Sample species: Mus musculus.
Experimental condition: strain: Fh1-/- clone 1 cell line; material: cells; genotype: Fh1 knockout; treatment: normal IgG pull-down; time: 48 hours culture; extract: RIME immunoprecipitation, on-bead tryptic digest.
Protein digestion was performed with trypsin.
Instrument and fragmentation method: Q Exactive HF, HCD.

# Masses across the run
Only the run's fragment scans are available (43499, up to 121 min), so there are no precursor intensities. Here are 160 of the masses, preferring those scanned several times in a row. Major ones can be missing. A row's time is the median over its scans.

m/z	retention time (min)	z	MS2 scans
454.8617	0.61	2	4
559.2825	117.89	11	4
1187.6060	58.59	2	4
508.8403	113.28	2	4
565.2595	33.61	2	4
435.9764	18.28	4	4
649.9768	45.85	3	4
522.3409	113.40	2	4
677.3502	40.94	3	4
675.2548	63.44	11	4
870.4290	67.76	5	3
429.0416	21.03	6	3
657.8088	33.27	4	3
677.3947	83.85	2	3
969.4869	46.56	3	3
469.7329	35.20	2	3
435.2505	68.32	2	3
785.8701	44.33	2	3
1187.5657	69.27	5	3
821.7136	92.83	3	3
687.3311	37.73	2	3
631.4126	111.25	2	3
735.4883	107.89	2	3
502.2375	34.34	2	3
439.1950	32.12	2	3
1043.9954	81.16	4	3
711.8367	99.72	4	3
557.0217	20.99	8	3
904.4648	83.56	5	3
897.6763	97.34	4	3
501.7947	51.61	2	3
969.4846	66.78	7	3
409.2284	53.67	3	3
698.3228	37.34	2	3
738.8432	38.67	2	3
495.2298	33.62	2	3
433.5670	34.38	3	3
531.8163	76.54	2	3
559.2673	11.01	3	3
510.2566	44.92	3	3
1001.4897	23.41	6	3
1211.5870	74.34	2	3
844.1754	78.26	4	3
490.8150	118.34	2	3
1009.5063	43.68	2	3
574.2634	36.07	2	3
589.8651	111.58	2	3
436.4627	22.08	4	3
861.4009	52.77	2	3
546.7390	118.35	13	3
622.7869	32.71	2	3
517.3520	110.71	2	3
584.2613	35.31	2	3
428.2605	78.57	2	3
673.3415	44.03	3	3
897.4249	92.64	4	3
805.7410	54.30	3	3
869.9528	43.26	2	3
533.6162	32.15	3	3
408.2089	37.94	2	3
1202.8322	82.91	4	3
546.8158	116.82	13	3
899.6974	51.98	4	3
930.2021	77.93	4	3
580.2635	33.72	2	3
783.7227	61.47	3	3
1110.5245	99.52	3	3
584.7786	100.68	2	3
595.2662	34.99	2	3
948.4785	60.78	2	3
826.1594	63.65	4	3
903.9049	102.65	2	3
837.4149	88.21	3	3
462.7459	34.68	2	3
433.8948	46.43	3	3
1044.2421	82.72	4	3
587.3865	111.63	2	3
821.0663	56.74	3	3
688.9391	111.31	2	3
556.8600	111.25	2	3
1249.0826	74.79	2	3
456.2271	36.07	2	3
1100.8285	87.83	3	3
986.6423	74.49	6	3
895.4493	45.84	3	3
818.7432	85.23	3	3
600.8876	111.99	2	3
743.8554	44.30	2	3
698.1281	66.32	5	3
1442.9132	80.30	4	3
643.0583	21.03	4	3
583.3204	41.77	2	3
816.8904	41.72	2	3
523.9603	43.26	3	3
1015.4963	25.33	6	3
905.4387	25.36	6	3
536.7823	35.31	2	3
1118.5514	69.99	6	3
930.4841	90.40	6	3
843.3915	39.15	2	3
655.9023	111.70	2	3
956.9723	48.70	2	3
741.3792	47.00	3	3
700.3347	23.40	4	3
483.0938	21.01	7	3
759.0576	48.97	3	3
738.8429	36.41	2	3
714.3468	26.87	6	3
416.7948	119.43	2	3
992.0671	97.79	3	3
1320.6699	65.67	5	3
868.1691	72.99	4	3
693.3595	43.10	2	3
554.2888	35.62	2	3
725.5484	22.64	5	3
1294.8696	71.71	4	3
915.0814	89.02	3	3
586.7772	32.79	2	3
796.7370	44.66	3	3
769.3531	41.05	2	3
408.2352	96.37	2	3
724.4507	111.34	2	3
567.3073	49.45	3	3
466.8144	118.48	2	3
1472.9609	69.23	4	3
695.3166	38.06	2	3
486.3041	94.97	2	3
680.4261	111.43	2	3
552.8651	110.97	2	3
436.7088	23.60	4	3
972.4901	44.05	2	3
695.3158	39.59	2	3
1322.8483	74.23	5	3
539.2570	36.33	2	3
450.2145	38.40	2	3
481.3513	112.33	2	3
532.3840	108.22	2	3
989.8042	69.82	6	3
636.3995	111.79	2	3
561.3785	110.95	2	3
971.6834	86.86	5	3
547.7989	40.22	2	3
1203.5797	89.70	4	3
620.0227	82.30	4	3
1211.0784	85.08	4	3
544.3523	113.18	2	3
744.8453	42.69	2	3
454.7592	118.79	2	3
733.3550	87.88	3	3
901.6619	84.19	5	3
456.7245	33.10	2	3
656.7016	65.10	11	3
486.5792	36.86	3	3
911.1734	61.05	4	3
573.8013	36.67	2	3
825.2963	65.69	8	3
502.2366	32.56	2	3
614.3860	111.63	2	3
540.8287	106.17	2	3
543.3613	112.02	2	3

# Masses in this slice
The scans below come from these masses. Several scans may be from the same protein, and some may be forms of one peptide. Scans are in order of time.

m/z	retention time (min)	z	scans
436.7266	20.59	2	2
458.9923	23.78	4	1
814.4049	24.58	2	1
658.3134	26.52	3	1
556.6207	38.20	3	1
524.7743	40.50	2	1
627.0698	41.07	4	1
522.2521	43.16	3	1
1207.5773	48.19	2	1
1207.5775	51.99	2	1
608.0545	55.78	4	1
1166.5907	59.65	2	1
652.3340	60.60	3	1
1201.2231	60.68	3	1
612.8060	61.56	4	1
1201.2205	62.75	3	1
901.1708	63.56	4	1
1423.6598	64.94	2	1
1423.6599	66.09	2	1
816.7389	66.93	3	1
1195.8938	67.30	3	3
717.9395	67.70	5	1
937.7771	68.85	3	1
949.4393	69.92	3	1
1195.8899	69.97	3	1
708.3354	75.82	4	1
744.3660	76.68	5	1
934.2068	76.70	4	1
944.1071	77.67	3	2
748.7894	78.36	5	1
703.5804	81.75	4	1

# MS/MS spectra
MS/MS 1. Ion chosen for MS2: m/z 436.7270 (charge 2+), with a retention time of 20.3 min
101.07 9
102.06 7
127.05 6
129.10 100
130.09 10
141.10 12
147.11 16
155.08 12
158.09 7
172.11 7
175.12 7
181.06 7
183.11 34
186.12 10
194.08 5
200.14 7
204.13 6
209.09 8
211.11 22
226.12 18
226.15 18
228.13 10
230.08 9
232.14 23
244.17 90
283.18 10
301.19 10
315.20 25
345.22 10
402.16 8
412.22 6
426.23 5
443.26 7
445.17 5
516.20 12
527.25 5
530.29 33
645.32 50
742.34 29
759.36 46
Assigned peaks:
- y1, 147.11
- y2, 244.17
- y3, 315.20
- y4, 443.26
- y5, 530.29
- y6, 645.32
- y7, 759.36
- b2, 228.13
- y1-H2O, 129.10
- y1-NH3, 130.09
- y2-H2O, 226.15
- y4-NH3, 426.23
- y7-NH3, 742.34
- b2-NH3, 211.11
- a2, 200.14
- int(ND), 230.08
- int(DSQA), 402.16
- int(NDSQ), 445.17
- immonium Q, 101.07
Candidate: LNDSQAPK (0.99)
Source protein: Immunoglobulin G-binding protein A (spa, P38507, Staphylococcus aureus), a common contaminant

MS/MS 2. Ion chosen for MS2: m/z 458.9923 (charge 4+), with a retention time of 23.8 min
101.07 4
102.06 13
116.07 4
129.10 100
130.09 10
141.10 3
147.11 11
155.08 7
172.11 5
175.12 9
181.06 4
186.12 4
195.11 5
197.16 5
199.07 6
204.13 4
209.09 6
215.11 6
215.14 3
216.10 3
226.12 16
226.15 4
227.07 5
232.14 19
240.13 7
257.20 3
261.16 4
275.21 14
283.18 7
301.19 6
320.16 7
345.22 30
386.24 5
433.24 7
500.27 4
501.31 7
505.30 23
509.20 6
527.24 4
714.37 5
Assigned peaks:
- y1, 147.11
- y2, 275.21
- y4, 505.30
- b4, 500.27
- b6, 714.37
- y1-H2O, 129.10
- y1-NH3, 130.09
- y2-H2O, 257.20
- y3-H2O, 386.24
- immonium E, 102.06
Candidate: KIEEVDKEDEITEKK (0.90)
Source protein: Nucleolar protein 58 (Nop58, Q6DFW4)

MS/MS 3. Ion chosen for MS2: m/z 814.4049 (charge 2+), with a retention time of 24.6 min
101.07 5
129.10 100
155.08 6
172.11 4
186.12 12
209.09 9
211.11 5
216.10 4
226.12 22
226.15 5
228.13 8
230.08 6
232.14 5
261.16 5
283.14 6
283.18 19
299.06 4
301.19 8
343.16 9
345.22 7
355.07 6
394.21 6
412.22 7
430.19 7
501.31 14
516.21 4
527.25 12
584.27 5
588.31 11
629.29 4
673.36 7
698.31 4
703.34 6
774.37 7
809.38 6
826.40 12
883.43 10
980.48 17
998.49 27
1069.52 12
Assigned peaks:
- y2, 261.16
- y5, 588.31
- y6, 703.34
- y7, 774.37
- b2, 228.13
- b3, 343.16
- b4, 430.19
- b6, 629.29
- y1-H2O, 129.10
- b2-NH3, 211.11
- immonium Q, 101.07
Candidate: LNDSQAPKADAQQNK (0.90)
Source protein: Immunoglobulin G-binding protein A (spa, P38507, Staphylococcus aureus), a common contaminant

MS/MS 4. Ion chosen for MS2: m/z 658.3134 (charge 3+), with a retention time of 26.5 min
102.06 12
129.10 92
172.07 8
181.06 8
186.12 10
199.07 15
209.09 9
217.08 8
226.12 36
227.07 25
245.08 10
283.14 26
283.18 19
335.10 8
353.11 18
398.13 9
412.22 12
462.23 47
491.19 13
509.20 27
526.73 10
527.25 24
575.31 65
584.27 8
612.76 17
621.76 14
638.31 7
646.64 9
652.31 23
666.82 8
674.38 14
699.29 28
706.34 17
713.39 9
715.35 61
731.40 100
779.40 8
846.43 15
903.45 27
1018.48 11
Assigned peaks:
- b8, 846.43
- b9, 903.45
- precursor-H2O(3+), 652.31
- immonium E, 102.06
Candidate: IGWSLTTSGM[Oxidation]LLGEEEFS (0.35)
Source protein: Heterogeneous nuclear ribonucleoprotein U (Hnrnpu, Q8VEK3), if the peptide is right

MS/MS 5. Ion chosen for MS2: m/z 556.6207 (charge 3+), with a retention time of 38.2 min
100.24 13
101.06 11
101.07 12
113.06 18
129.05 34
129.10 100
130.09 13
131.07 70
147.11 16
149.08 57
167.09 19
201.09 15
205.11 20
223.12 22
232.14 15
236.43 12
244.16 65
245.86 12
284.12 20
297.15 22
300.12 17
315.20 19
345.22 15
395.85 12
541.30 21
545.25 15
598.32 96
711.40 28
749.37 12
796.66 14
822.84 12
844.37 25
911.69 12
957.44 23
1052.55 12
Assigned peaks:
- y1, 147.11
- y2, 244.16
- y3, 315.20
- y5, 541.30
- y6, 598.32
- y7, 711.40
- b5, 545.25
- b8, 844.37
- b9, 957.44
- y1-H2O, 129.10
- y1-NH3, 130.09
- int(GPE), 284.12
- int(PSD), 300.12
Candidate: SKAEEPSDLIGPEAPK (0.99)
Source protein: NF-kappa-B-activating protein (Nkap, Q9D0F4)

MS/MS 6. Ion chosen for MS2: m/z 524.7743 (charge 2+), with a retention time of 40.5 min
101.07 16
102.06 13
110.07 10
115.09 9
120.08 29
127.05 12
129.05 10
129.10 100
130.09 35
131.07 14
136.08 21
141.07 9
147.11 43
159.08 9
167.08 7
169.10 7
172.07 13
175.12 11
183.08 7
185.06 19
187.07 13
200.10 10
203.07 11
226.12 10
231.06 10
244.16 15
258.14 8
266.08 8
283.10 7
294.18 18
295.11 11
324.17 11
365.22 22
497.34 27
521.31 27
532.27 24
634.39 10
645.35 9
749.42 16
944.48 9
Assigned peaks:
- y1, 147.11
- y2, 294.18
- y3, 365.22
- y5, 521.31
- y6, 634.39
- y7, 749.42
- b2, 172.07
- y1-H2O, 129.10
- y1-NH3, 130.09
- b3-NH3, 283.10
- immonium Q, 101.07
- immonium F, 120.08
Candidate: NGQDLGVAFK (0.99)
Source protein: Heterogeneous nuclear ribonucleoprotein U (Hnrnpu, Q8VEK3)

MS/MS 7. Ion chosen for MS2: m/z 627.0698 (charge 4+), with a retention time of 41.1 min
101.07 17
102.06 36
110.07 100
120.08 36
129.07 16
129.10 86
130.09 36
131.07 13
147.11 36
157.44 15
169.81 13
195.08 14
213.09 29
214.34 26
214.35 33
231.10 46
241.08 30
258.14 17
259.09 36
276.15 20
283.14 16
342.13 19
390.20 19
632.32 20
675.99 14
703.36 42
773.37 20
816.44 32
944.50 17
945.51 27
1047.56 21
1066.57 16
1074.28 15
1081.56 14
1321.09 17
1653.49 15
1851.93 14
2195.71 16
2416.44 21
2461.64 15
Assigned peaks:
- y1, 147.11
- y2, 276.15
- y3, 390.20
- y5, 632.32
- y6, 703.36
- y7, 816.44
- y8, 944.50
- y9, 1081.56
- b2, 259.09
- y1-H2O, 129.10
- y1-NH3, 130.09
- y2-H2O, 258.14
- b2-H2O, 241.08
- b3-H2O, 342.13
- a1, 102.06
- a2, 231.10
- int(PGQ), 283.14
- immonium Q, 101.07
- immonium H, 110.07
Candidate: EETPGQRPVVTETHQLAELNEK (0.90)
Source protein: Serine/arginine repetitive matrix protein 2 (Srrm2, Q8BTI8)

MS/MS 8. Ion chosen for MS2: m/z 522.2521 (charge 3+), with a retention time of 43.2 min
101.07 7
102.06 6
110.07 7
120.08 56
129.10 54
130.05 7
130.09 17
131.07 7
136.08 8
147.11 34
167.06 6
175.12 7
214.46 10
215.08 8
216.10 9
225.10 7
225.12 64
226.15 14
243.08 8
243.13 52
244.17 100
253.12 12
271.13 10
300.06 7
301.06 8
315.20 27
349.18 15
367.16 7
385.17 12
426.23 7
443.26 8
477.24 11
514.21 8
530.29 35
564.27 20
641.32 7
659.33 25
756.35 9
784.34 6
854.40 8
Assigned peaks:
- y1, 175.12
- y3, 349.18
- y4, 477.24
- y5, 564.27
- b9, 854.40
- immonium Q, 101.07
- immonium H, 110.07
- immonium F, 120.08
Candidate: N[Deamidated]GLSHSLSGFSQSSR (0.70)
Source protein: NF-kappa-B-activating protein (Nkap, Q9D0F4), if the peptide is right

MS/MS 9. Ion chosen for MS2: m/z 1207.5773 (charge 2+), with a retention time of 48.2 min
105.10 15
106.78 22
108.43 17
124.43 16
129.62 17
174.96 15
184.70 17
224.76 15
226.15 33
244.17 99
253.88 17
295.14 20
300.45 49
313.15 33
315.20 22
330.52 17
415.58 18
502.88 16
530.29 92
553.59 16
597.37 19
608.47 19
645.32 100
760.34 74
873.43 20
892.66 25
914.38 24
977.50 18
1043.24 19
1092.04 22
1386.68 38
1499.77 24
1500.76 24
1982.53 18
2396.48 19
Assigned peaks:
- y2, 244.17
- y3, 315.20
- y5, 530.29
- y6, 645.32
- y7, 760.34
- y8, 873.43
- y13, 1386.68
- y14, 1499.77
- y21(2+), 1092.04
- b9, 914.38
- y2-H2O, 226.15
- int(PSQ-H2O), 295.14
- int(PSQ), 313.15
Candidate: DDPSQSANVLGEAQKLN[Deamidated]DSQAPK with an M+1 precursor (0.90)
Source protein: Immunoglobulin G-binding protein A (spa, P38507, Staphylococcus aureus), a common contaminant

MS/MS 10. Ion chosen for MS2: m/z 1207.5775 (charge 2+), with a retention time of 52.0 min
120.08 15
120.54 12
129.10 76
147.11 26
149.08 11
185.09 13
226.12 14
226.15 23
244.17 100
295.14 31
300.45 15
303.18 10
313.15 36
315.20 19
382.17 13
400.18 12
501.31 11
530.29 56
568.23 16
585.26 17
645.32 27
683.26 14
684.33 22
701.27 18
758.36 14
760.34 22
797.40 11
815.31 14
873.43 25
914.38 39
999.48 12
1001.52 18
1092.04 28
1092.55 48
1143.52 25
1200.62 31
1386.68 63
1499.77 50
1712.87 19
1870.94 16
Assigned peaks:
- y1, 147.11
- y2, 244.17
- y3, 315.20
- y5, 530.29
- y6, 645.32
- y7, 760.34
- y8, 873.43
- y9, 1001.52
- y11, 1200.62
- y13, 1386.68
- y14, 1499.77
- y16, 1712.87
- y18, 1870.94
- y21(2+), 1092.04
- b7, 701.27
- b8, 815.31
- b9, 914.38
- y1-H2O, 129.10
- y2-H2O, 226.15
- b7-H2O, 683.26
- int(PS), 185.09
- int(PSQ-H2O), 295.14
- int(PSQ), 313.15
- int(PSQS), 400.18
- int(PSQSAN), 585.26
- y21(2+) M+1, 1092.55
Candidate: DDPSQSANVLGEAQKLN[Deamidated]DSQAPK with an M+1 precursor (0.90)
Source protein: Immunoglobulin G-binding protein A (spa, P38507, Staphylococcus aureus), a common contaminant

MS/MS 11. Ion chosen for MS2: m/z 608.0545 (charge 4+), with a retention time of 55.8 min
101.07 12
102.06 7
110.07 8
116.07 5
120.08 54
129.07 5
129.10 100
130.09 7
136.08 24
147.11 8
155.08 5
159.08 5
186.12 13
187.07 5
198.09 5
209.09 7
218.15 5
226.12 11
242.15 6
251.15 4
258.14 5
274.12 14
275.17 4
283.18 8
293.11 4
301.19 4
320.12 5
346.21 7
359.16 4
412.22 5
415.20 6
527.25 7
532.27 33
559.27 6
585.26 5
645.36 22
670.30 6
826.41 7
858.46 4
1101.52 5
Assigned peaks:
- y1, 147.11
- y2, 275.17
- y3, 346.21
- y5, 532.27
- y6, 645.36
- y8, 858.46
- b4, 415.20
- b10, 1101.52
- y1-H2O, 129.10
- y1-NH3, 130.09
- y2-NH3, 258.14
- a3, 274.12
- int(KDD), 359.16
- int(PSQSAN), 585.26
- immonium Q, 101.07
- immonium E, 102.06
- immonium F, 120.08
Candidate: N[Ammonia-loss]GFIQSLKDDPSQSANVLGEAQK (0.25); alternatively NGFIQ[Ammonia-loss]SLKDDPSQSANVLGEAQK (0.05)
The fragments leave the site open.
Source protein: Immunoglobulin G-binding protein A (spa, P38507, Staphylococcus aureus), a common contaminant, if the peptide is right

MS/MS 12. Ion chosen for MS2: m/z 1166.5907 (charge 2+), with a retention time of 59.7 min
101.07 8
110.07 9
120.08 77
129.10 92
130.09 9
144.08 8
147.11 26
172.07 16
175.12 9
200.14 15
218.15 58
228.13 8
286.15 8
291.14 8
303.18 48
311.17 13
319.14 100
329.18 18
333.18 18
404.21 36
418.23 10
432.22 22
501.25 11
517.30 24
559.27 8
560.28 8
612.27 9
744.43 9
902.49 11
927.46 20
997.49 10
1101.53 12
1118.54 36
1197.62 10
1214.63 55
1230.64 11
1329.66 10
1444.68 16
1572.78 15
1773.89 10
Assigned peaks:
- y1, 147.11
- y2, 218.15
- y3, 333.18
- y4, 404.21
- y5, 517.30
- y7, 744.43
- y9, 902.49
- y12, 1214.63
- y13, 1329.66
- y14, 1444.68
- y15, 1572.78
- b2, 172.07
- b3, 319.14
- b4, 432.22
- b5, 560.28
- b10, 1118.54
- y1-H2O, 129.10
- y1-NH3, 130.09
- y2-H2O, 200.14
- y12-NH3, 1197.62
- b10-NH3, 1101.53
- a2, 144.08
- a3, 291.14
- int(NL), 228.13
- int(IQS-H2O), 311.17
- int(IQS), 329.18
- immonium Q, 101.07
- immonium F, 120.08
Candidate: NGFIQSLKDDPSQSANLLADAK (0.75)

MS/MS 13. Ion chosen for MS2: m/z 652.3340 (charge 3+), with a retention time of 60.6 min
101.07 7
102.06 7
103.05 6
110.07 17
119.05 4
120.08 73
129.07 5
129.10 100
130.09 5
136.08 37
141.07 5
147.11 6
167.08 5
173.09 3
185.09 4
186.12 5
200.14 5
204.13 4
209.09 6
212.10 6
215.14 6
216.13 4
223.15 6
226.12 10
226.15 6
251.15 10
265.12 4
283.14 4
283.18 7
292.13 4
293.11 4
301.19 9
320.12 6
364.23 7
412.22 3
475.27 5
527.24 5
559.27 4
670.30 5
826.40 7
Assigned peaks: none
Candidate: unknown

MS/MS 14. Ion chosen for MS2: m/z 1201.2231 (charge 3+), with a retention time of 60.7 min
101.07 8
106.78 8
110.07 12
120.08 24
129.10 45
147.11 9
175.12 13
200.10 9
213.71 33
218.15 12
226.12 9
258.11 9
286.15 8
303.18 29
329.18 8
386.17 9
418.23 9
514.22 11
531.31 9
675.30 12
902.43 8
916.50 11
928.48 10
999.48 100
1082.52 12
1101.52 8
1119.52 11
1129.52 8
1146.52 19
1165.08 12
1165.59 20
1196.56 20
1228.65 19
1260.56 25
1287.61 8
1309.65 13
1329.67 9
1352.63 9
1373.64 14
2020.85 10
Assigned peaks:
- y1, 175.12
- y2, 303.18
- y5, 675.30
- y7, 902.43
- y8, 999.48
- y9, 1146.52
- y10, 1260.56
- y11, 1373.64
- b3, 258.11
- b4, 386.17
- b5, 514.22
- y2-NH3, 286.15
- y9-CH4SO, 1082.52
- y10-CH4SO, 1196.56
- y11-CH4SO, 1309.65
- b10-NH3, 1129.52
- int(AQ), 200.10
- immonium Q, 101.07
- immonium F, 120.08
Candidate: ADAQQN[Deamidated]KFNKDQQSAFYEILNM[Oxidation]PNLNEEQR with an M+1 precursor (0.30); alternatively ADAQQNKFN[Deamidated]KDQQSAFYEILNM[Oxidation]PNLNEEQR with an M+1 precursor (0.20); alternatively ADAQQN[Deamidated]KFN[Deamidated]KDQQSAFYEILNM[Oxidation]PNLNEEQR (0.10); alternatively ADAQQN[Deamidated]KFNKDQQ[Deamidated]SAFYEILNM[Oxidation]PNLNEEQR (0.05)
Source protein: Immunoglobulin G-binding protein A (spa, P38507, Staphylococcus aureus), a common contaminant, if the peptide is right

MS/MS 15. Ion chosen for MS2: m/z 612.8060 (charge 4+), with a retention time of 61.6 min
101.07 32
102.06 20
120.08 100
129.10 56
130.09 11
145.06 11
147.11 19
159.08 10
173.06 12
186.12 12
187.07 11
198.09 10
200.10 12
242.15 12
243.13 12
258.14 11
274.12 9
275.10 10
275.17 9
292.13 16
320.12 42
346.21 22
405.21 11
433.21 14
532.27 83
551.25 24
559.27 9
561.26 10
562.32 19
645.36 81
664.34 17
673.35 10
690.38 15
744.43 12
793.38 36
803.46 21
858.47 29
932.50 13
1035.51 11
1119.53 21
Assigned peaks:
- y1, 147.11
- y2, 275.17
- y3, 346.21
- y5, 532.27
- y6, 645.36
- y7, 744.43
- y8, 858.47
- b2, 173.06
- b3, 320.12
- b4, 433.21
- b5, 561.26
- b10, 1119.53
- y1-H2O, 129.10
- y1-NH3, 130.09
- y2-NH3, 258.14
- a2, 145.06
- a3, 292.13
- a4, 405.21
- int(SA), 159.08
- int(GE), 187.07
- int(AQ), 200.10
- int(IQ), 242.15
- immonium Q, 101.07
- immonium E, 102.06
- immonium F, 120.08
Candidate: N[Deamidated]GFIQSLKDDPSQSANVLGEAQK with an M+1 precursor (0.85)
Source protein: Immunoglobulin G-binding protein A (spa, P38507, Staphylococcus aureus), a common contaminant

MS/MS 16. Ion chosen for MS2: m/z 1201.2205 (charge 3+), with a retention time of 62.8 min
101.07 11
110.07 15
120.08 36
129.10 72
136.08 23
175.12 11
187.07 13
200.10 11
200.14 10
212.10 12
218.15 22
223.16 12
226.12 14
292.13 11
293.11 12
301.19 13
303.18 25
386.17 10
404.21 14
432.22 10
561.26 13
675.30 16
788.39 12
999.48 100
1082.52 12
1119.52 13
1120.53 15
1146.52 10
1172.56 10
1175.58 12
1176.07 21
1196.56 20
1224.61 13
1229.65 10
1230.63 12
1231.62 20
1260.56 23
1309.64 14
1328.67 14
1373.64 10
Assigned peaks:
- y1, 175.12
- y2, 303.18
- y3, 432.22
- y4, 561.26
- y5, 675.30
- y6, 788.39
- y8, 999.48
- y9, 1146.52
- y10, 1260.56
- y11, 1373.64
- b2, 187.07
- b4, 386.17
- y9-CH4SO, 1082.52
- y10-CH4SO, 1196.56
- y11-CH4SO, 1309.64
- int(AQ), 200.10
- int(PN), 212.10
- int(YE), 293.11
- immonium Q, 101.07
- immonium F, 120.08
- immonium Y, 136.08
Candidate: ADAQQN[Deamidated]KFN[Deamidated]KDQQSAFYEILNM[Oxidation]PNLNEEQR (0.15); alternatively ADAQQNKFNKDQQ[Deamidated]SAFYEILNM[Oxidation]PNLNEEQR with an M+1 precursor (0.10); alternatively ADAQQNKFNKDQ[Deamidated]QSAFYEILNM[Oxidation]PNLNEEQR with an M+1 precursor (0.10); alternatively ADAQQN[Deamidated]KFNKDQQ[Deamidated]SAFYEILNM[Oxidation]PNLNEEQR (0.10)
Source protein: Immunoglobulin G-binding protein A (spa, P38507, Staphylococcus aureus), a common contaminant, if the peptide is right

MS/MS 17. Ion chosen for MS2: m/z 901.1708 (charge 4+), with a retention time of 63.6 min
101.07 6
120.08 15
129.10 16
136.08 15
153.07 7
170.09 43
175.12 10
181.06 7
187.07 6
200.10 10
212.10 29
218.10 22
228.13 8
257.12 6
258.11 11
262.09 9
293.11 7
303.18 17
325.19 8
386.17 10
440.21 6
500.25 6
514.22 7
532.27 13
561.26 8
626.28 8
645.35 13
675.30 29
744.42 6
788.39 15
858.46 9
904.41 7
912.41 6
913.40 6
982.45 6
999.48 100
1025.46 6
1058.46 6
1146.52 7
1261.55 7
Assigned peaks:
- y1, 175.12
- y2, 303.18
- y4, 561.26
- y5, 675.30
- y6, 788.39
- y8, 999.48
- y8(2+), 500.25
- y9, 1146.52
- b2, 187.07
- b3, 258.11
- b4, 386.17
- b5, 514.22
- b8, 904.41
- b16(2+), 912.41
- b18(2+), 1058.46
- y8-NH3, 982.45
- int(AQ), 200.10
- int(PN), 212.10
- int(LN), 228.13
- int(QQ), 257.12
- int(NM[Oxidation]), 262.09
- int(YE), 293.11
- int(PNL), 325.19
- immonium Q, 101.07
- immonium F, 120.08
- immonium Y, 136.08
Candidate: ADAQQN[Deamidated]KFN[Deamidated]KDQQSAFYEILNM[Oxidation]PNLNEEQR (0.25); alternatively ADAQQN[Deamidated]KFNKDQQ[Deamidated]SAFYEILNM[Oxidation]PNLNEEQR (0.15); alternatively ADAQQN[Deamidated]KFNKDQ[Deamidated]QSAFYEILNM[Oxidation]PNLNEEQR (0.15); alternatively ADAQQNKFNKDQQSAFYEILN[Deamidated]M[Oxidation]PNLNEEQR with an M+1 precursor (0.10)
Source protein: Immunoglobulin G-binding protein A (spa, P38507, Staphylococcus aureus), a common contaminant, if the peptide is right

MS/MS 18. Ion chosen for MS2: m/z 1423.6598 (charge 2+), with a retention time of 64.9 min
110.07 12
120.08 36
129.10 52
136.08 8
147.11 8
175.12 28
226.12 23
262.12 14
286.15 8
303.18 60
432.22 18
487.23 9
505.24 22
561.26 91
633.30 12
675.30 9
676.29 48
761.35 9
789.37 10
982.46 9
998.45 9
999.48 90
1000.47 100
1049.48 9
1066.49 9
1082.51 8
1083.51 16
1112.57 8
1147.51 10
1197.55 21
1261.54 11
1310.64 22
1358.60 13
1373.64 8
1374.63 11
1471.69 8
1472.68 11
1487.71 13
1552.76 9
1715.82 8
Assigned peaks:
- y1, 175.12
- y2, 303.18
- y3, 432.22
- y4, 561.26
- y5, 676.29
- y6, 789.37
- y8, 1000.47
- y9, 1147.51
- y10, 1261.54
- y11, 1374.63
- y12, 1487.71
- b2, 262.12
- b4, 505.24
- b5, 633.30
- b6, 761.35
- b9, 1066.49
- b11, 1358.60
- b12, 1471.69
- y2-NH3, 286.15
- y8-H2O, 982.46
- y9-CH4SO, 1083.51
- y10-CH4SO, 1197.55
- y11-CH4SO, 1310.64
- y13-CH4SO, 1552.76
- y14-CH4SO, 1715.82
- b4-H2O, 487.23
- b9-NH3, 1049.48
- immonium F, 120.08
- immonium Y, 136.08
Candidate: FNKDQQSAFYEILNM[Oxidation]PNLN[Deamidated]EEQR with an M+1 precursor (0.90)
Source protein: Immunoglobulin G-binding protein A (spa, P38507, Staphylococcus aureus), a common contaminant

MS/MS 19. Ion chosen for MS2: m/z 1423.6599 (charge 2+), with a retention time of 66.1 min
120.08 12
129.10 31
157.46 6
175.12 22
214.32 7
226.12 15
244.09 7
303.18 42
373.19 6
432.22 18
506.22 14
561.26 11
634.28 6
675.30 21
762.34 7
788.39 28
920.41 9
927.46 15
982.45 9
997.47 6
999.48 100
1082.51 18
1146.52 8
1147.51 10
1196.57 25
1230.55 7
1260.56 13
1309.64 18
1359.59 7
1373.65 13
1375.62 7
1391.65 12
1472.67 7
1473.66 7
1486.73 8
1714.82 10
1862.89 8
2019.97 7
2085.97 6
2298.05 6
Assigned peaks:
- y1, 175.12
- y2, 303.18
- y3, 432.22
- y4, 561.26
- y5, 675.30
- y6, 788.39
- y8, 999.48
- y9, 1146.52
- y10, 1260.56
- y11, 1373.65
- y12, 1486.73
- b4, 506.22
- b5, 634.28
- b6, 762.34
- b8, 920.41
- b10, 1230.55
- b11, 1359.59
- b12, 1472.67
- y10-CH4SO, 1196.57
- y17-CH4SO, 2019.97
- b3-H2O, 373.19
- int(DQ), 244.09
- immonium F, 120.08
- y9 M+1, 1147.51
Candidate: FN[Deamidated]KDQQSAFYEILNM[Oxidation]PNLNEEQR with an M+1 precursor (0.90)
Source protein: Immunoglobulin G-binding protein A (spa, P38507, Staphylococcus aureus), a common contaminant

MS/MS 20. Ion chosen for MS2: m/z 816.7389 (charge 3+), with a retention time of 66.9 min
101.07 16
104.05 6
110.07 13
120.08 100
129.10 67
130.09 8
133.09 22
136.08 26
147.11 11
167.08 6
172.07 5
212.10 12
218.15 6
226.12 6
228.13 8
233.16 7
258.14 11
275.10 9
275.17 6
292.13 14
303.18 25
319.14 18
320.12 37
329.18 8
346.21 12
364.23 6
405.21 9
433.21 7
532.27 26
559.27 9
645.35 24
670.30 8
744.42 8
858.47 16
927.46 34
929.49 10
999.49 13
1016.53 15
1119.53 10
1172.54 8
Assigned peaks:
- y1, 147.11
- y2, 275.17
- y3, 346.21
- y5, 532.27
- y6, 645.35
- y7, 744.42
- y8, 858.47
- y10, 1016.53
- b3, 320.12
- b4, 433.21
- b10, 1119.53
- y1-H2O, 129.10
- y1-NH3, 130.09
- y2-NH3, 258.14
- y3-NH3, 329.18
- y19-NH3(2+), 999.49
- a3, 292.13
- a4, 405.21
- immonium Q, 101.07
- immonium F, 120.08
Candidate: N[Deamidated]GFIQSLKDDPSQSANVLGEAQK with an M+1 precursor (0.85)
Source protein: Immunoglobulin G-binding protein A (spa, P38507, Staphylococcus aureus), a common contaminant

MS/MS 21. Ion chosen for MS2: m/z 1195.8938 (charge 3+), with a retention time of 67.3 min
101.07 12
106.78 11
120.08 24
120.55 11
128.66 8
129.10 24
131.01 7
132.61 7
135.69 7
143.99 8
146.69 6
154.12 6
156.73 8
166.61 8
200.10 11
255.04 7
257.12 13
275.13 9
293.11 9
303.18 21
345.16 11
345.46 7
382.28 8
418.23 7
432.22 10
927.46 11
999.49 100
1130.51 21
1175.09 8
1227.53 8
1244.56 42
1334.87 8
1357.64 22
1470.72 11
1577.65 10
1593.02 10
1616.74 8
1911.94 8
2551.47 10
Assigned peaks:
- y2, 303.18
- y3, 432.22
- y8, 999.49
- y9, 1130.51
- y10, 1244.56
- y11, 1357.64
- y12, 1470.72
- y10-NH3, 1227.53
- int(AQ), 200.10
- int(QQ), 257.12
- int(YE), 293.11
- immonium Q, 101.07
- immonium F, 120.08
Candidate: ADAQQ[Deamidated]NKFNKDQQSAFYEILNMPNLNEEQR with an M+1 precursor (0.20); alternatively ADAQ[Deamidated]QNKFNKDQQSAFYEILNMPNLNEEQR with an M+1 precursor (0.15)
Source protein: Immunoglobulin G-binding protein A (spa, P38507, Staphylococcus aureus), a common contaminant, if the peptide is right

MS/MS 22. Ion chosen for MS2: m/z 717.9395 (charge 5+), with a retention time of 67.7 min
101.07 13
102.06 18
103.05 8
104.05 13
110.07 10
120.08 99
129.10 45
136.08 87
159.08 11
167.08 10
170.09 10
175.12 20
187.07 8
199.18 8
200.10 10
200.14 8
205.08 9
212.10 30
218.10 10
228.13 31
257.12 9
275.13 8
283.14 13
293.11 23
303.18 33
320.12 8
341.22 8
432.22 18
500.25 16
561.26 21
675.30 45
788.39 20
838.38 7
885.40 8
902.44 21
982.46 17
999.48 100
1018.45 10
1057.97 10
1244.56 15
Assigned peaks:
- y1, 175.12
- y2, 303.18
- y3, 432.22
- y4, 561.26
- y5, 675.30
- y6, 788.39
- y7, 902.44
- y8, 999.48
- y8(2+), 500.25
- y10, 1244.56
- b2, 187.07
- b9, 1018.45
- b15(2+), 838.38
- b18(2+), 1057.97
- y7-NH3, 885.40
- y8-NH3, 982.46
- a2, 159.08
- int(AQ), 200.10
- int(LN-CO), 200.14
- int(PN), 212.10
- int(LN), 228.13
- int(QQ), 257.12
- int(YE), 293.11
- int(ILN), 341.22
- immonium Q, 101.07
- immonium E, 102.06
- immonium M, 104.05
- immonium F, 120.08
- immonium Y, 136.08
Candidate: ADAQQ[Deamidated]NKFNKDQQSAFYEILNMPNLNEEQR with an M+1 precursor (0.85)
Source protein: Immunoglobulin G-binding protein A (spa, P38507, Staphylococcus aureus), a common contaminant

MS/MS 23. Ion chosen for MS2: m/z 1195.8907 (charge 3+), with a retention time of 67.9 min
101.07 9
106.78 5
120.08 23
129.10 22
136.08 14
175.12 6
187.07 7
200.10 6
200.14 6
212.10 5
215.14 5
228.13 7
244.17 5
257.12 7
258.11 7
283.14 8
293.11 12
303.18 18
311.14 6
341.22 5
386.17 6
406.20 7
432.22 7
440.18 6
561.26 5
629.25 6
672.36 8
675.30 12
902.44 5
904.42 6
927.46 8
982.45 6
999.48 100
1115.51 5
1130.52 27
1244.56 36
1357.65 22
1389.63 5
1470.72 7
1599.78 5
Assigned peaks:
- y1, 175.12
- y2, 303.18
- y3, 432.22
- y4, 561.26
- y5, 675.30
- y7, 902.44
- y8, 999.48
- y9, 1130.52
- y10, 1244.56
- y11, 1357.65
- y13, 1599.78
- b2, 187.07
- b3, 258.11
- b4, 386.17
- b6, 629.25
- b8, 904.42
- b12, 1389.63
- y8-NH3, 982.45
- int(AQ), 200.10
- int(LN-CO), 200.14
- int(PN), 212.10
- int(LN), 228.13
- int(QQ), 257.12
- int(FY-CO), 283.14
- int(YE), 293.11
- int(FY), 311.14
- int(ILN), 341.22
- int(YEI), 406.20
- int(FYE), 440.18
- immonium Q, 101.07
- immonium F, 120.08
- immonium Y, 136.08
Candidate: ADAQQ[Deamidated]NKFNKDQQSAFYEILNMPNLNEEQR with an M+1 precursor (0.40); alternatively ADAQQN[Deamidated]KFNKDQQ[Deamidated]SAFYEILNMPNLNEEQR (0.20); alternatively ADAQQN[Deamidated]KFN[Deamidated]KDQQSAFYEILNMPNLNEEQR (0.10); alternatively ADAQQN[Deamidated]KFNKDQ[Deamidated]QSAFYEILNMPNLNEEQR (0.05)
Source protein: Immunoglobulin G-binding protein A (spa, P38507, Staphylococcus aureus), a common contaminant, if the peptide is right

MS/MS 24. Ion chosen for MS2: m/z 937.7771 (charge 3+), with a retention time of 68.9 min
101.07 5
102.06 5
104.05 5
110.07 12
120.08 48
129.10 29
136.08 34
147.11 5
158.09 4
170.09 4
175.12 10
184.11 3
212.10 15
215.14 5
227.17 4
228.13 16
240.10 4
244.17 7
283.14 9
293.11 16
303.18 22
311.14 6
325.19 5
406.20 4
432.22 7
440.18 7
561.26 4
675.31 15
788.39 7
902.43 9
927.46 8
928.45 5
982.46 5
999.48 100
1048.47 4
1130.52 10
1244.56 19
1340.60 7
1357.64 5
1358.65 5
Assigned peaks:
- y1, 175.12
- y2, 303.18
- y3, 432.22
- y4, 561.26
- y5, 675.31
- y6, 788.39
- y7, 902.43
- y8, 999.48
- y9, 1130.52
- y10, 1244.56
- y11, 1357.64
- y1-NH3, 158.09
- y8-NH3, 982.46
- int(PN-CO), 184.11
- int(PN), 212.10
- int(IL), 227.17
- int(LN), 228.13
- int(FY-CO), 283.14
- int(YE), 293.11
- int(FY), 311.14
- int(PNL), 325.19
- int(YEI), 406.20
- int(FYE), 440.18
- immonium Q, 101.07
- immonium E, 102.06
- immonium M, 104.05
- immonium F, 120.08
- immonium Y, 136.08
- y11 M+1, 1358.65
Candidate: FN[Ammonia-loss]KDQQSAFYEILNMPNLNEEQR (0.25); alternatively FNKDQ[Ammonia-loss]QSAFYEILNMPNLNEEQR (0.20); alternatively FNKDQQ[Ammonia-loss]SAFYEILNMPNLNEEQR (0.20)
The fragments leave the site open.
Source protein: Immunoglobulin G-binding protein A (spa, P38507, Staphylococcus aureus), a common contaminant, if the peptide is right

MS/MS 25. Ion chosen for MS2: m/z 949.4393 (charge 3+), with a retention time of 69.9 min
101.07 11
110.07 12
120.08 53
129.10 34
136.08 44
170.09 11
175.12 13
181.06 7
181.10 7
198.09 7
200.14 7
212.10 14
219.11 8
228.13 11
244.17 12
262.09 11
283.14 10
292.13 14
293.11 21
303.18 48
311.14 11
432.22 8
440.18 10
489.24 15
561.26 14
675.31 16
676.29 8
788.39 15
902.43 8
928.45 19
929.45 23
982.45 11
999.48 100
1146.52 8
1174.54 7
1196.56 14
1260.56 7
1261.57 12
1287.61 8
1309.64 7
Assigned peaks:
- y1, 175.12
- y2, 303.18
- y3, 432.22
- y4, 561.26
- y5, 675.31
- y6, 788.39
- y7, 902.43
- y8, 999.48
- y9, 1146.52
- y10, 1260.56
- y8-NH3, 982.45
- y10-CH4SO, 1196.56
- y11-CH4SO, 1309.64
- int(LN-CO), 200.14
- int(PN), 212.10
- int(AF), 219.11
- int(LN), 228.13
- int(NM[Oxidation]), 262.09
- int(FY-CO), 283.14
- int(YE), 293.11
- int(FY), 311.14
- int(FYE), 440.18
- immonium Q, 101.07
- immonium F, 120.08
- immonium Y, 136.08
- y10 M+1, 1261.57
Candidate: FNKDQ[Deamidated]QSAFYEILNM[Oxidation]PNLNEEQR with an M+1 precursor (0.35); alternatively FNKDQQSAFYEILN[Deamidated]M[Oxidation]PNLNEEQR with an M+1 precursor (0.25); alternatively FN[Deamidated]KDQQ[Deamidated]SAFYEILNM[Oxidation]PNLNEEQR (0.10); alternatively FN[Deamidated]KDQ[Deamidated]QSAFYEILNM[Oxidation]PNLNEEQR (0.10)
Source protein: Immunoglobulin G-binding protein A (spa, P38507, Staphylococcus aureus), a common contaminant, if the peptide is right

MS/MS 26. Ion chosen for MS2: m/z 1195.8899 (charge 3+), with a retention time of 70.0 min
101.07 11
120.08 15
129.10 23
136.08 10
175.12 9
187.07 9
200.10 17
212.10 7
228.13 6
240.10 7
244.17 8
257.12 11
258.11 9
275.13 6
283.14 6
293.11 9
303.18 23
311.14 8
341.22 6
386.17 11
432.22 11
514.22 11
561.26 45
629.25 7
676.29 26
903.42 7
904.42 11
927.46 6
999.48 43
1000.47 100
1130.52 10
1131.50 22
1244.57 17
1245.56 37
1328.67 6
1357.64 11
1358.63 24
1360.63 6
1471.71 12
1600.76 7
Assigned peaks:
- y1, 175.12
- y2, 303.18
- y3, 432.22
- y4, 561.26
- y5, 676.29
- y7, 903.42
- y8, 1000.47
- y9, 1131.50
- y10, 1245.56
- y11, 1358.63
- y12, 1471.71
- y13, 1600.76
- b2, 187.07
- b3, 258.11
- b4, 386.17
- b5, 514.22
- b6, 629.25
- b8, 904.42
- b3-H2O, 240.10
- int(AQ), 200.10
- int(PN), 212.10
- int(LN), 228.13
- int(QQ), 257.12
- int(FY-CO), 283.14
- int(YE), 293.11
- int(FY), 311.14
- int(ILN), 341.22
- immonium Q, 101.07
- immonium F, 120.08
- immonium Y, 136.08
Candidate: ADAQQN[Deamidated]KFNKDQQSAFYEILNMPNLN[Deamidated]EEQR (0.85)
Source protein: Immunoglobulin G-binding protein A (spa, P38507, Staphylococcus aureus), a common contaminant

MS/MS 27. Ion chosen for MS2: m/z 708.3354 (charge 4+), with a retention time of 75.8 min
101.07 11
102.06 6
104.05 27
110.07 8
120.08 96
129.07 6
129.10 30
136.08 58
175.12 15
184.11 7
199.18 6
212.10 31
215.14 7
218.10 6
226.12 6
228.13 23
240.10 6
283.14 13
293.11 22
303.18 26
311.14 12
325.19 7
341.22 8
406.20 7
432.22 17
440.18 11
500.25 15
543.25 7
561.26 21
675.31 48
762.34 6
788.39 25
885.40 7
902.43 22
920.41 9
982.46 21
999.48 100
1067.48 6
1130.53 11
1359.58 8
Assigned peaks:
- y1, 175.12
- y2, 303.18
- y3, 432.22
- y4, 561.26
- y5, 675.31
- y6, 788.39
- y7, 902.43
- y8, 999.48
- y8(2+), 500.25
- y9, 1130.53
- b6, 762.34
- b8, 920.41
- b9, 1067.48
- b11, 1359.58
- y4-H2O, 543.25
- y7-NH3, 885.40
- y8-NH3, 982.46
- int(PN-CO), 184.11
- int(PN), 212.10
- int(LN), 228.13
- int(FY-CO), 283.14
- int(YE), 293.11
- int(FY), 311.14
- int(PNL), 325.19
- int(ILN), 341.22
- int(YEI), 406.20
- int(FYE), 440.18
- immonium Q, 101.07
- immonium E, 102.06
- immonium M, 104.05
- immonium F, 120.08
- immonium Y, 136.08
Candidate: FN[Deamidated]KDQQSAFYEILNMPNLNEEQR with an M+1 precursor (0.85)
Source protein: Immunoglobulin G-binding protein A (spa, P38507, Staphylococcus aureus), a common contaminant

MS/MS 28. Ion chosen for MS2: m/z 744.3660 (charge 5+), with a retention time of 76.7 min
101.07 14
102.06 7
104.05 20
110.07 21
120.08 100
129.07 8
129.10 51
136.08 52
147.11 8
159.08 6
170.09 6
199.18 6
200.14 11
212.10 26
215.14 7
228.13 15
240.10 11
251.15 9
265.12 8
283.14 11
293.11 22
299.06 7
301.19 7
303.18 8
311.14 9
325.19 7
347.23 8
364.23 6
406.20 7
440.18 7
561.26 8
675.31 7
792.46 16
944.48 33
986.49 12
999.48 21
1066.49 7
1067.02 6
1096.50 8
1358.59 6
Assigned peaks:
- y1, 147.11
- y3, 347.23
- y7, 792.46
- y16(2+), 944.48
- y18(2+), 1067.02
- b9, 1066.49
- b11, 1358.59
- y1-H2O, 129.10
- int(SA), 159.08
- int(LN-CO), 200.14
- int(PN), 212.10
- int(LN), 228.13
- int(YE-CO), 265.12
- int(FY-CO), 283.14
- int(YE), 293.11
- int(FY), 311.14
- int(PNL), 325.19
- int(YEI), 406.20
- int(FYE), 440.18
- immonium Q, 101.07
- immonium E, 102.06
- immonium M, 104.05
- immonium F, 120.08
- immonium Y, 136.08
Candidate: FNKDQQSAFYEILNMPNLN[Deamidated]EEQRNGFIQSLK with an M+1 precursor (0.40); alternatively FNKDQQSAFYEILN[Deamidated]MPNLNEEQRN[Deamidated]GFIQSLK (0.15)
Source protein: Immunoglobulin G-binding protein A (spa, P38507, Staphylococcus aureus), a common contaminant, if the peptide is right

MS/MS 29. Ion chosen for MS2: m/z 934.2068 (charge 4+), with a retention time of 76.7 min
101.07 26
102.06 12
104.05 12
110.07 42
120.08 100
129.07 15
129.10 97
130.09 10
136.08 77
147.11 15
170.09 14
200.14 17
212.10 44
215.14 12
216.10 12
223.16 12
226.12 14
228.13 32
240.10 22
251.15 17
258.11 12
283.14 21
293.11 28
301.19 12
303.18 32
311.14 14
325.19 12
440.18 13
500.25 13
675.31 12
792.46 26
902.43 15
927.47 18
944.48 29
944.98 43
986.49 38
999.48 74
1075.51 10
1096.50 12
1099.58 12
Assigned peaks:
- y1, 147.11
- y7, 792.46
- y16(2+), 944.98
- y18(2+), 1075.51
- y1-H2O, 129.10
- y1-NH3, 130.09
- int(FYE), 440.18
- int(KDQQ), 500.25
- immonium Q, 101.07
- immonium E, 102.06
- immonium M, 104.05
- immonium F, 120.08
- immonium Y, 136.08
Candidate: FNKDQQSAFYEILNM[Oxidation]PN[Deamidated]LNEEQRN[Deamidated]GFIQSLK (0.15); alternatively FNKDQQSAFYEILNM[Oxidation]PNLN[Deamidated]EEQRN[Deamidated]GFIQSLK (0.10); alternatively FNKDQQSAFYEILNM[Oxidation]PNLNEEQRN[Deamidated]GFIQSLK with an M+1 precursor (0.10); alternatively FNKDQQSAFYEILN[Deamidated]M[Oxidation]PNLNEEQRN[Deamidated]GFIQSLK (0.10)
Source protein: Immunoglobulin G-binding protein A (spa, P38507, Staphylococcus aureus), a common contaminant, if the peptide is right

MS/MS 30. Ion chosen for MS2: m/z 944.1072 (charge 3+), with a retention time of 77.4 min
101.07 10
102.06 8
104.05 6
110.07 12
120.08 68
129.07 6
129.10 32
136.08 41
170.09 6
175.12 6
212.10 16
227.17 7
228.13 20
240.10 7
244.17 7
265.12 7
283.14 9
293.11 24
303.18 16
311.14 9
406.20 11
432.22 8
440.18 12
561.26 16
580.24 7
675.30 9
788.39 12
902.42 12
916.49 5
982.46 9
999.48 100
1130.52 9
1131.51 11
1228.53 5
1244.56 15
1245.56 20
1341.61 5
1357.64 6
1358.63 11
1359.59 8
Assigned peaks:
- y1, 175.12
- y2, 303.18
- y3, 432.22
- y4, 561.26
- y5, 675.30
- y6, 788.39
- y7, 902.42
- y8, 999.48
- y9, 1130.52
- y10, 1244.56
- y11, 1357.64
- y22(2+), 1341.61
- b11, 1359.59
- y8-NH3, 982.46
- int(PN), 212.10
- int(IL), 227.17
- int(LN), 228.13
- int(YE-CO), 265.12
- int(FY-CO), 283.14
- int(YE), 293.11
- int(FY), 311.14
- int(YEI), 406.20
- int(FYE), 440.18
- immonium Q, 101.07
- immonium E, 102.06
- immonium M, 104.05
- immonium F, 120.08
- immonium Y, 136.08
- y9 M+1, 1131.51
- y10 M+1, 1245.56
Candidate: FN[Deamidated]KDQQSAFYEILNMPNLNEEQR with an M+1 precursor (0.65); alternatively FN[Deamidated]KDQQSAFYEILN[Deamidated]MPNLNEEQR (0.10)
Deamidation and a 13C precursor both add about 1 Da.
Source protein: Immunoglobulin G-binding protein A (spa, P38507, Staphylococcus aureus), a common contaminant, if the peptide is right

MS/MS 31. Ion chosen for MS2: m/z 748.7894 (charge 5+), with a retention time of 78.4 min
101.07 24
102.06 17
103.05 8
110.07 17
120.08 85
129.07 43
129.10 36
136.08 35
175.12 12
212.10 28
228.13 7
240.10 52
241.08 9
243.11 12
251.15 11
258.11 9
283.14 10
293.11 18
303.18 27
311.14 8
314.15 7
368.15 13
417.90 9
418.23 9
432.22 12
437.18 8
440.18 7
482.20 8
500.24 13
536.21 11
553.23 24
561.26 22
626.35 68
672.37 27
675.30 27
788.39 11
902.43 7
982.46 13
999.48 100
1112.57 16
Assigned peaks: none
Candidate: none found

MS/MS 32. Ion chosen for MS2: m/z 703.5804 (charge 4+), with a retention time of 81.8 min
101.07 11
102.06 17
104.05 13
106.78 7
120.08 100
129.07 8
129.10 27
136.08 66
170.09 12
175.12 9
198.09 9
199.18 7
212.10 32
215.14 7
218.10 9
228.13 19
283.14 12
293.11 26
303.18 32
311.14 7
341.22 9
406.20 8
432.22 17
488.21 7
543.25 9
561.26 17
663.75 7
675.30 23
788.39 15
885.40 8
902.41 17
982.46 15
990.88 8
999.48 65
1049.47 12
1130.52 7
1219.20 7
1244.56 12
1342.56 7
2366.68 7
Compared with scan 26, this peptide measures about 774.36 Da lighter. Shared peaks include scan 26's y1, y2, y3 and y4.
Assigned peaks:
- y1, 175.12
- y2, 303.18
- y3, 432.22
- y4, 561.26
- y5, 675.30
- y6, 788.39
- y8, 999.48
- y9, 1130.52
- y10, 1244.56
- b4, 488.21
- b9, 1049.47
- y4-H2O, 543.25
- y7-NH3, 885.40
- y8-NH3, 982.46
- int(PN), 212.10
- int(LN), 228.13
- int(FY-CO), 283.14
- int(YE), 293.11
- int(FY), 311.14
- int(ILN), 341.22
- int(YEI), 406.20
- immonium Q, 101.07
- immonium E, 102.06
- immonium M, 104.05
- immonium F, 120.08
- immonium Y, 136.08
Candidate: FN[Ammonia-loss]KDQQSAFYEILNMPNLNEEQR (0.60); alternatively FNKDQ[Ammonia-loss]QSAFYEILNMPNLNEEQR (0.05); alternatively FNKDQQ[Ammonia-loss]SAFYEILNMPNLNEEQR (0.05)
The fragments leave the site open.
Source protein: Immunoglobulin G-binding protein A (spa, P38507, Staphylococcus aureus), a common contaminant, if the peptide is right

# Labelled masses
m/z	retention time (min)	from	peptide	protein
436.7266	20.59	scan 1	LNDSQAPK	spa of Staphylococcus aureus, a contaminant
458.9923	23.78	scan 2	KIEEVDKEDEITEKK	Nop58
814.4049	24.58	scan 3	LNDSQAPKADAQQNK	spa of Staphylococcus aureus, a contaminant
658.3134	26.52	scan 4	IGWSLTTSGM[Oxidation]LLGEEEFS (only a guess)	Hnrnpu, if the peptide is right
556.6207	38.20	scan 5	SKAEEPSDLIGPEAPK	Nkap
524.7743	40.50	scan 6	NGQDLGVAFK	Hnrnpu
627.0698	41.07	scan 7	EETPGQRPVVTETHQLAELNEK	Srrm2
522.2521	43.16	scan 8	N[Deamidated]GLSHSLSGFSQSSR (uncertain)	Nkap, if the peptide is right
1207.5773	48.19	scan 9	DDPSQSANVLGEAQKLN[Deamidated]DSQAPK with an M+1 precursor	spa of Staphylococcus aureus, a contaminant
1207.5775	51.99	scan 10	DDPSQSANVLGEAQKLN[Deamidated]DSQAPK with an M+1 precursor	spa of Staphylococcus aureus, a contaminant
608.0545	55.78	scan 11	N[Ammonia-loss]GFIQSLKDDPSQSANVLGEAQK (only a guess)	spa of Staphylococcus aureus, a contaminant, if the peptide is right
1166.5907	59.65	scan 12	NGFIQSLKDDPSQSANLLADAK (uncertain)	-
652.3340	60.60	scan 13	unknown	-
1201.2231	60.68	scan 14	ADAQQN[Deamidated]KFNKDQQSAFYEILNM[Oxidation]PNLNEEQR with an M+1 precursor (only a guess)	spa of Staphylococcus aureus, a contaminant, if the peptide is right
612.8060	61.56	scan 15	N[Deamidated]GFIQSLKDDPSQSANVLGEAQK with an M+1 precursor	spa of Staphylococcus aureus, a contaminant
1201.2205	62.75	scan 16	ADAQQN[Deamidated]KFN[Deamidated]KDQQSAFYEILNM[Oxidation]PNLNEEQR (only a guess)	spa of Staphylococcus aureus, a contaminant, if the peptide is right
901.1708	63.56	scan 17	ADAQQN[Deamidated]KFN[Deamidated]KDQQSAFYEILNM[Oxidation]PNLNEEQR (only a guess)	spa of Staphylococcus aureus, a contaminant, if the peptide is right
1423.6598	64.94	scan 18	FNKDQQSAFYEILNM[Oxidation]PNLN[Deamidated]EEQR with an M+1 precursor	spa of Staphylococcus aureus, a contaminant
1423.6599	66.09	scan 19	FN[Deamidated]KDQQSAFYEILNM[Oxidation]PNLNEEQR with an M+1 precursor	spa of Staphylococcus aureus, a contaminant
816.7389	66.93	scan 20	N[Deamidated]GFIQSLKDDPSQSANVLGEAQK with an M+1 precursor	spa of Staphylococcus aureus, a contaminant
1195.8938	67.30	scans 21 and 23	ADAQQ[Deamidated]NKFNKDQQSAFYEILNMPNLNEEQR with an M+1 precursor (only a guess)	spa of Staphylococcus aureus, a contaminant, if the peptide is right
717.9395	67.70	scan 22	ADAQQ[Deamidated]NKFNKDQQSAFYEILNMPNLNEEQR with an M+1 precursor	spa of Staphylococcus aureus, a contaminant
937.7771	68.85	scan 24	FN[Ammonia-loss]KDQQSAFYEILNMPNLNEEQR (only a guess)	spa of Staphylococcus aureus, a contaminant, if the peptide is right
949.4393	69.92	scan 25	FNKDQ[Deamidated]QSAFYEILNM[Oxidation]PNLNEEQR with an M+1 precursor (only a guess)	spa of Staphylococcus aureus, a contaminant, if the peptide is right
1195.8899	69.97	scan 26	ADAQQN[Deamidated]KFNKDQQSAFYEILNMPNLN[Deamidated]EEQR	spa of Staphylococcus aureus, a contaminant
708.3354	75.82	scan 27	FN[Deamidated]KDQQSAFYEILNMPNLNEEQR with an M+1 precursor	spa of Staphylococcus aureus, a contaminant
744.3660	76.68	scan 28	FNKDQQSAFYEILNMPNLN[Deamidated]EEQRNGFIQSLK with an M+1 precursor (only a guess)	spa of Staphylococcus aureus, a contaminant, if the peptide is right
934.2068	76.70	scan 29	FNKDQQSAFYEILNM[Oxidation]PN[Deamidated]LNEEQRN[Deamidated]GFIQSLK (only a guess)	spa of Staphylococcus aureus, a contaminant, if the peptide is right
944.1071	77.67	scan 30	FN[Deamidated]KDQQSAFYEILNMPNLNEEQR with an M+1 precursor (uncertain)	spa of Staphylococcus aureus, a contaminant, if the peptide is right
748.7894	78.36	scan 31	unknown	-
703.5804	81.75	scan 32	FN[Ammonia-loss]KDQQSAFYEILNMPNLNEEQR (uncertain)	spa of Staphylococcus aureus, a contaminant, if the peptide is right

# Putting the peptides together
- Scans 1, 3, 9, 10, 15, 18, 19, 20, 22, 26 and 27: 6 peptides of Immunoglobulin G-binding protein A (spa, P38507, Staphylococcus aureus), a common contaminant. These scans cover residues 62-122 of its 508 residues. Scans 11, 14, 16, 17, 21, 23, 24, 25, 28, 29, 30 and 32 may belong here too.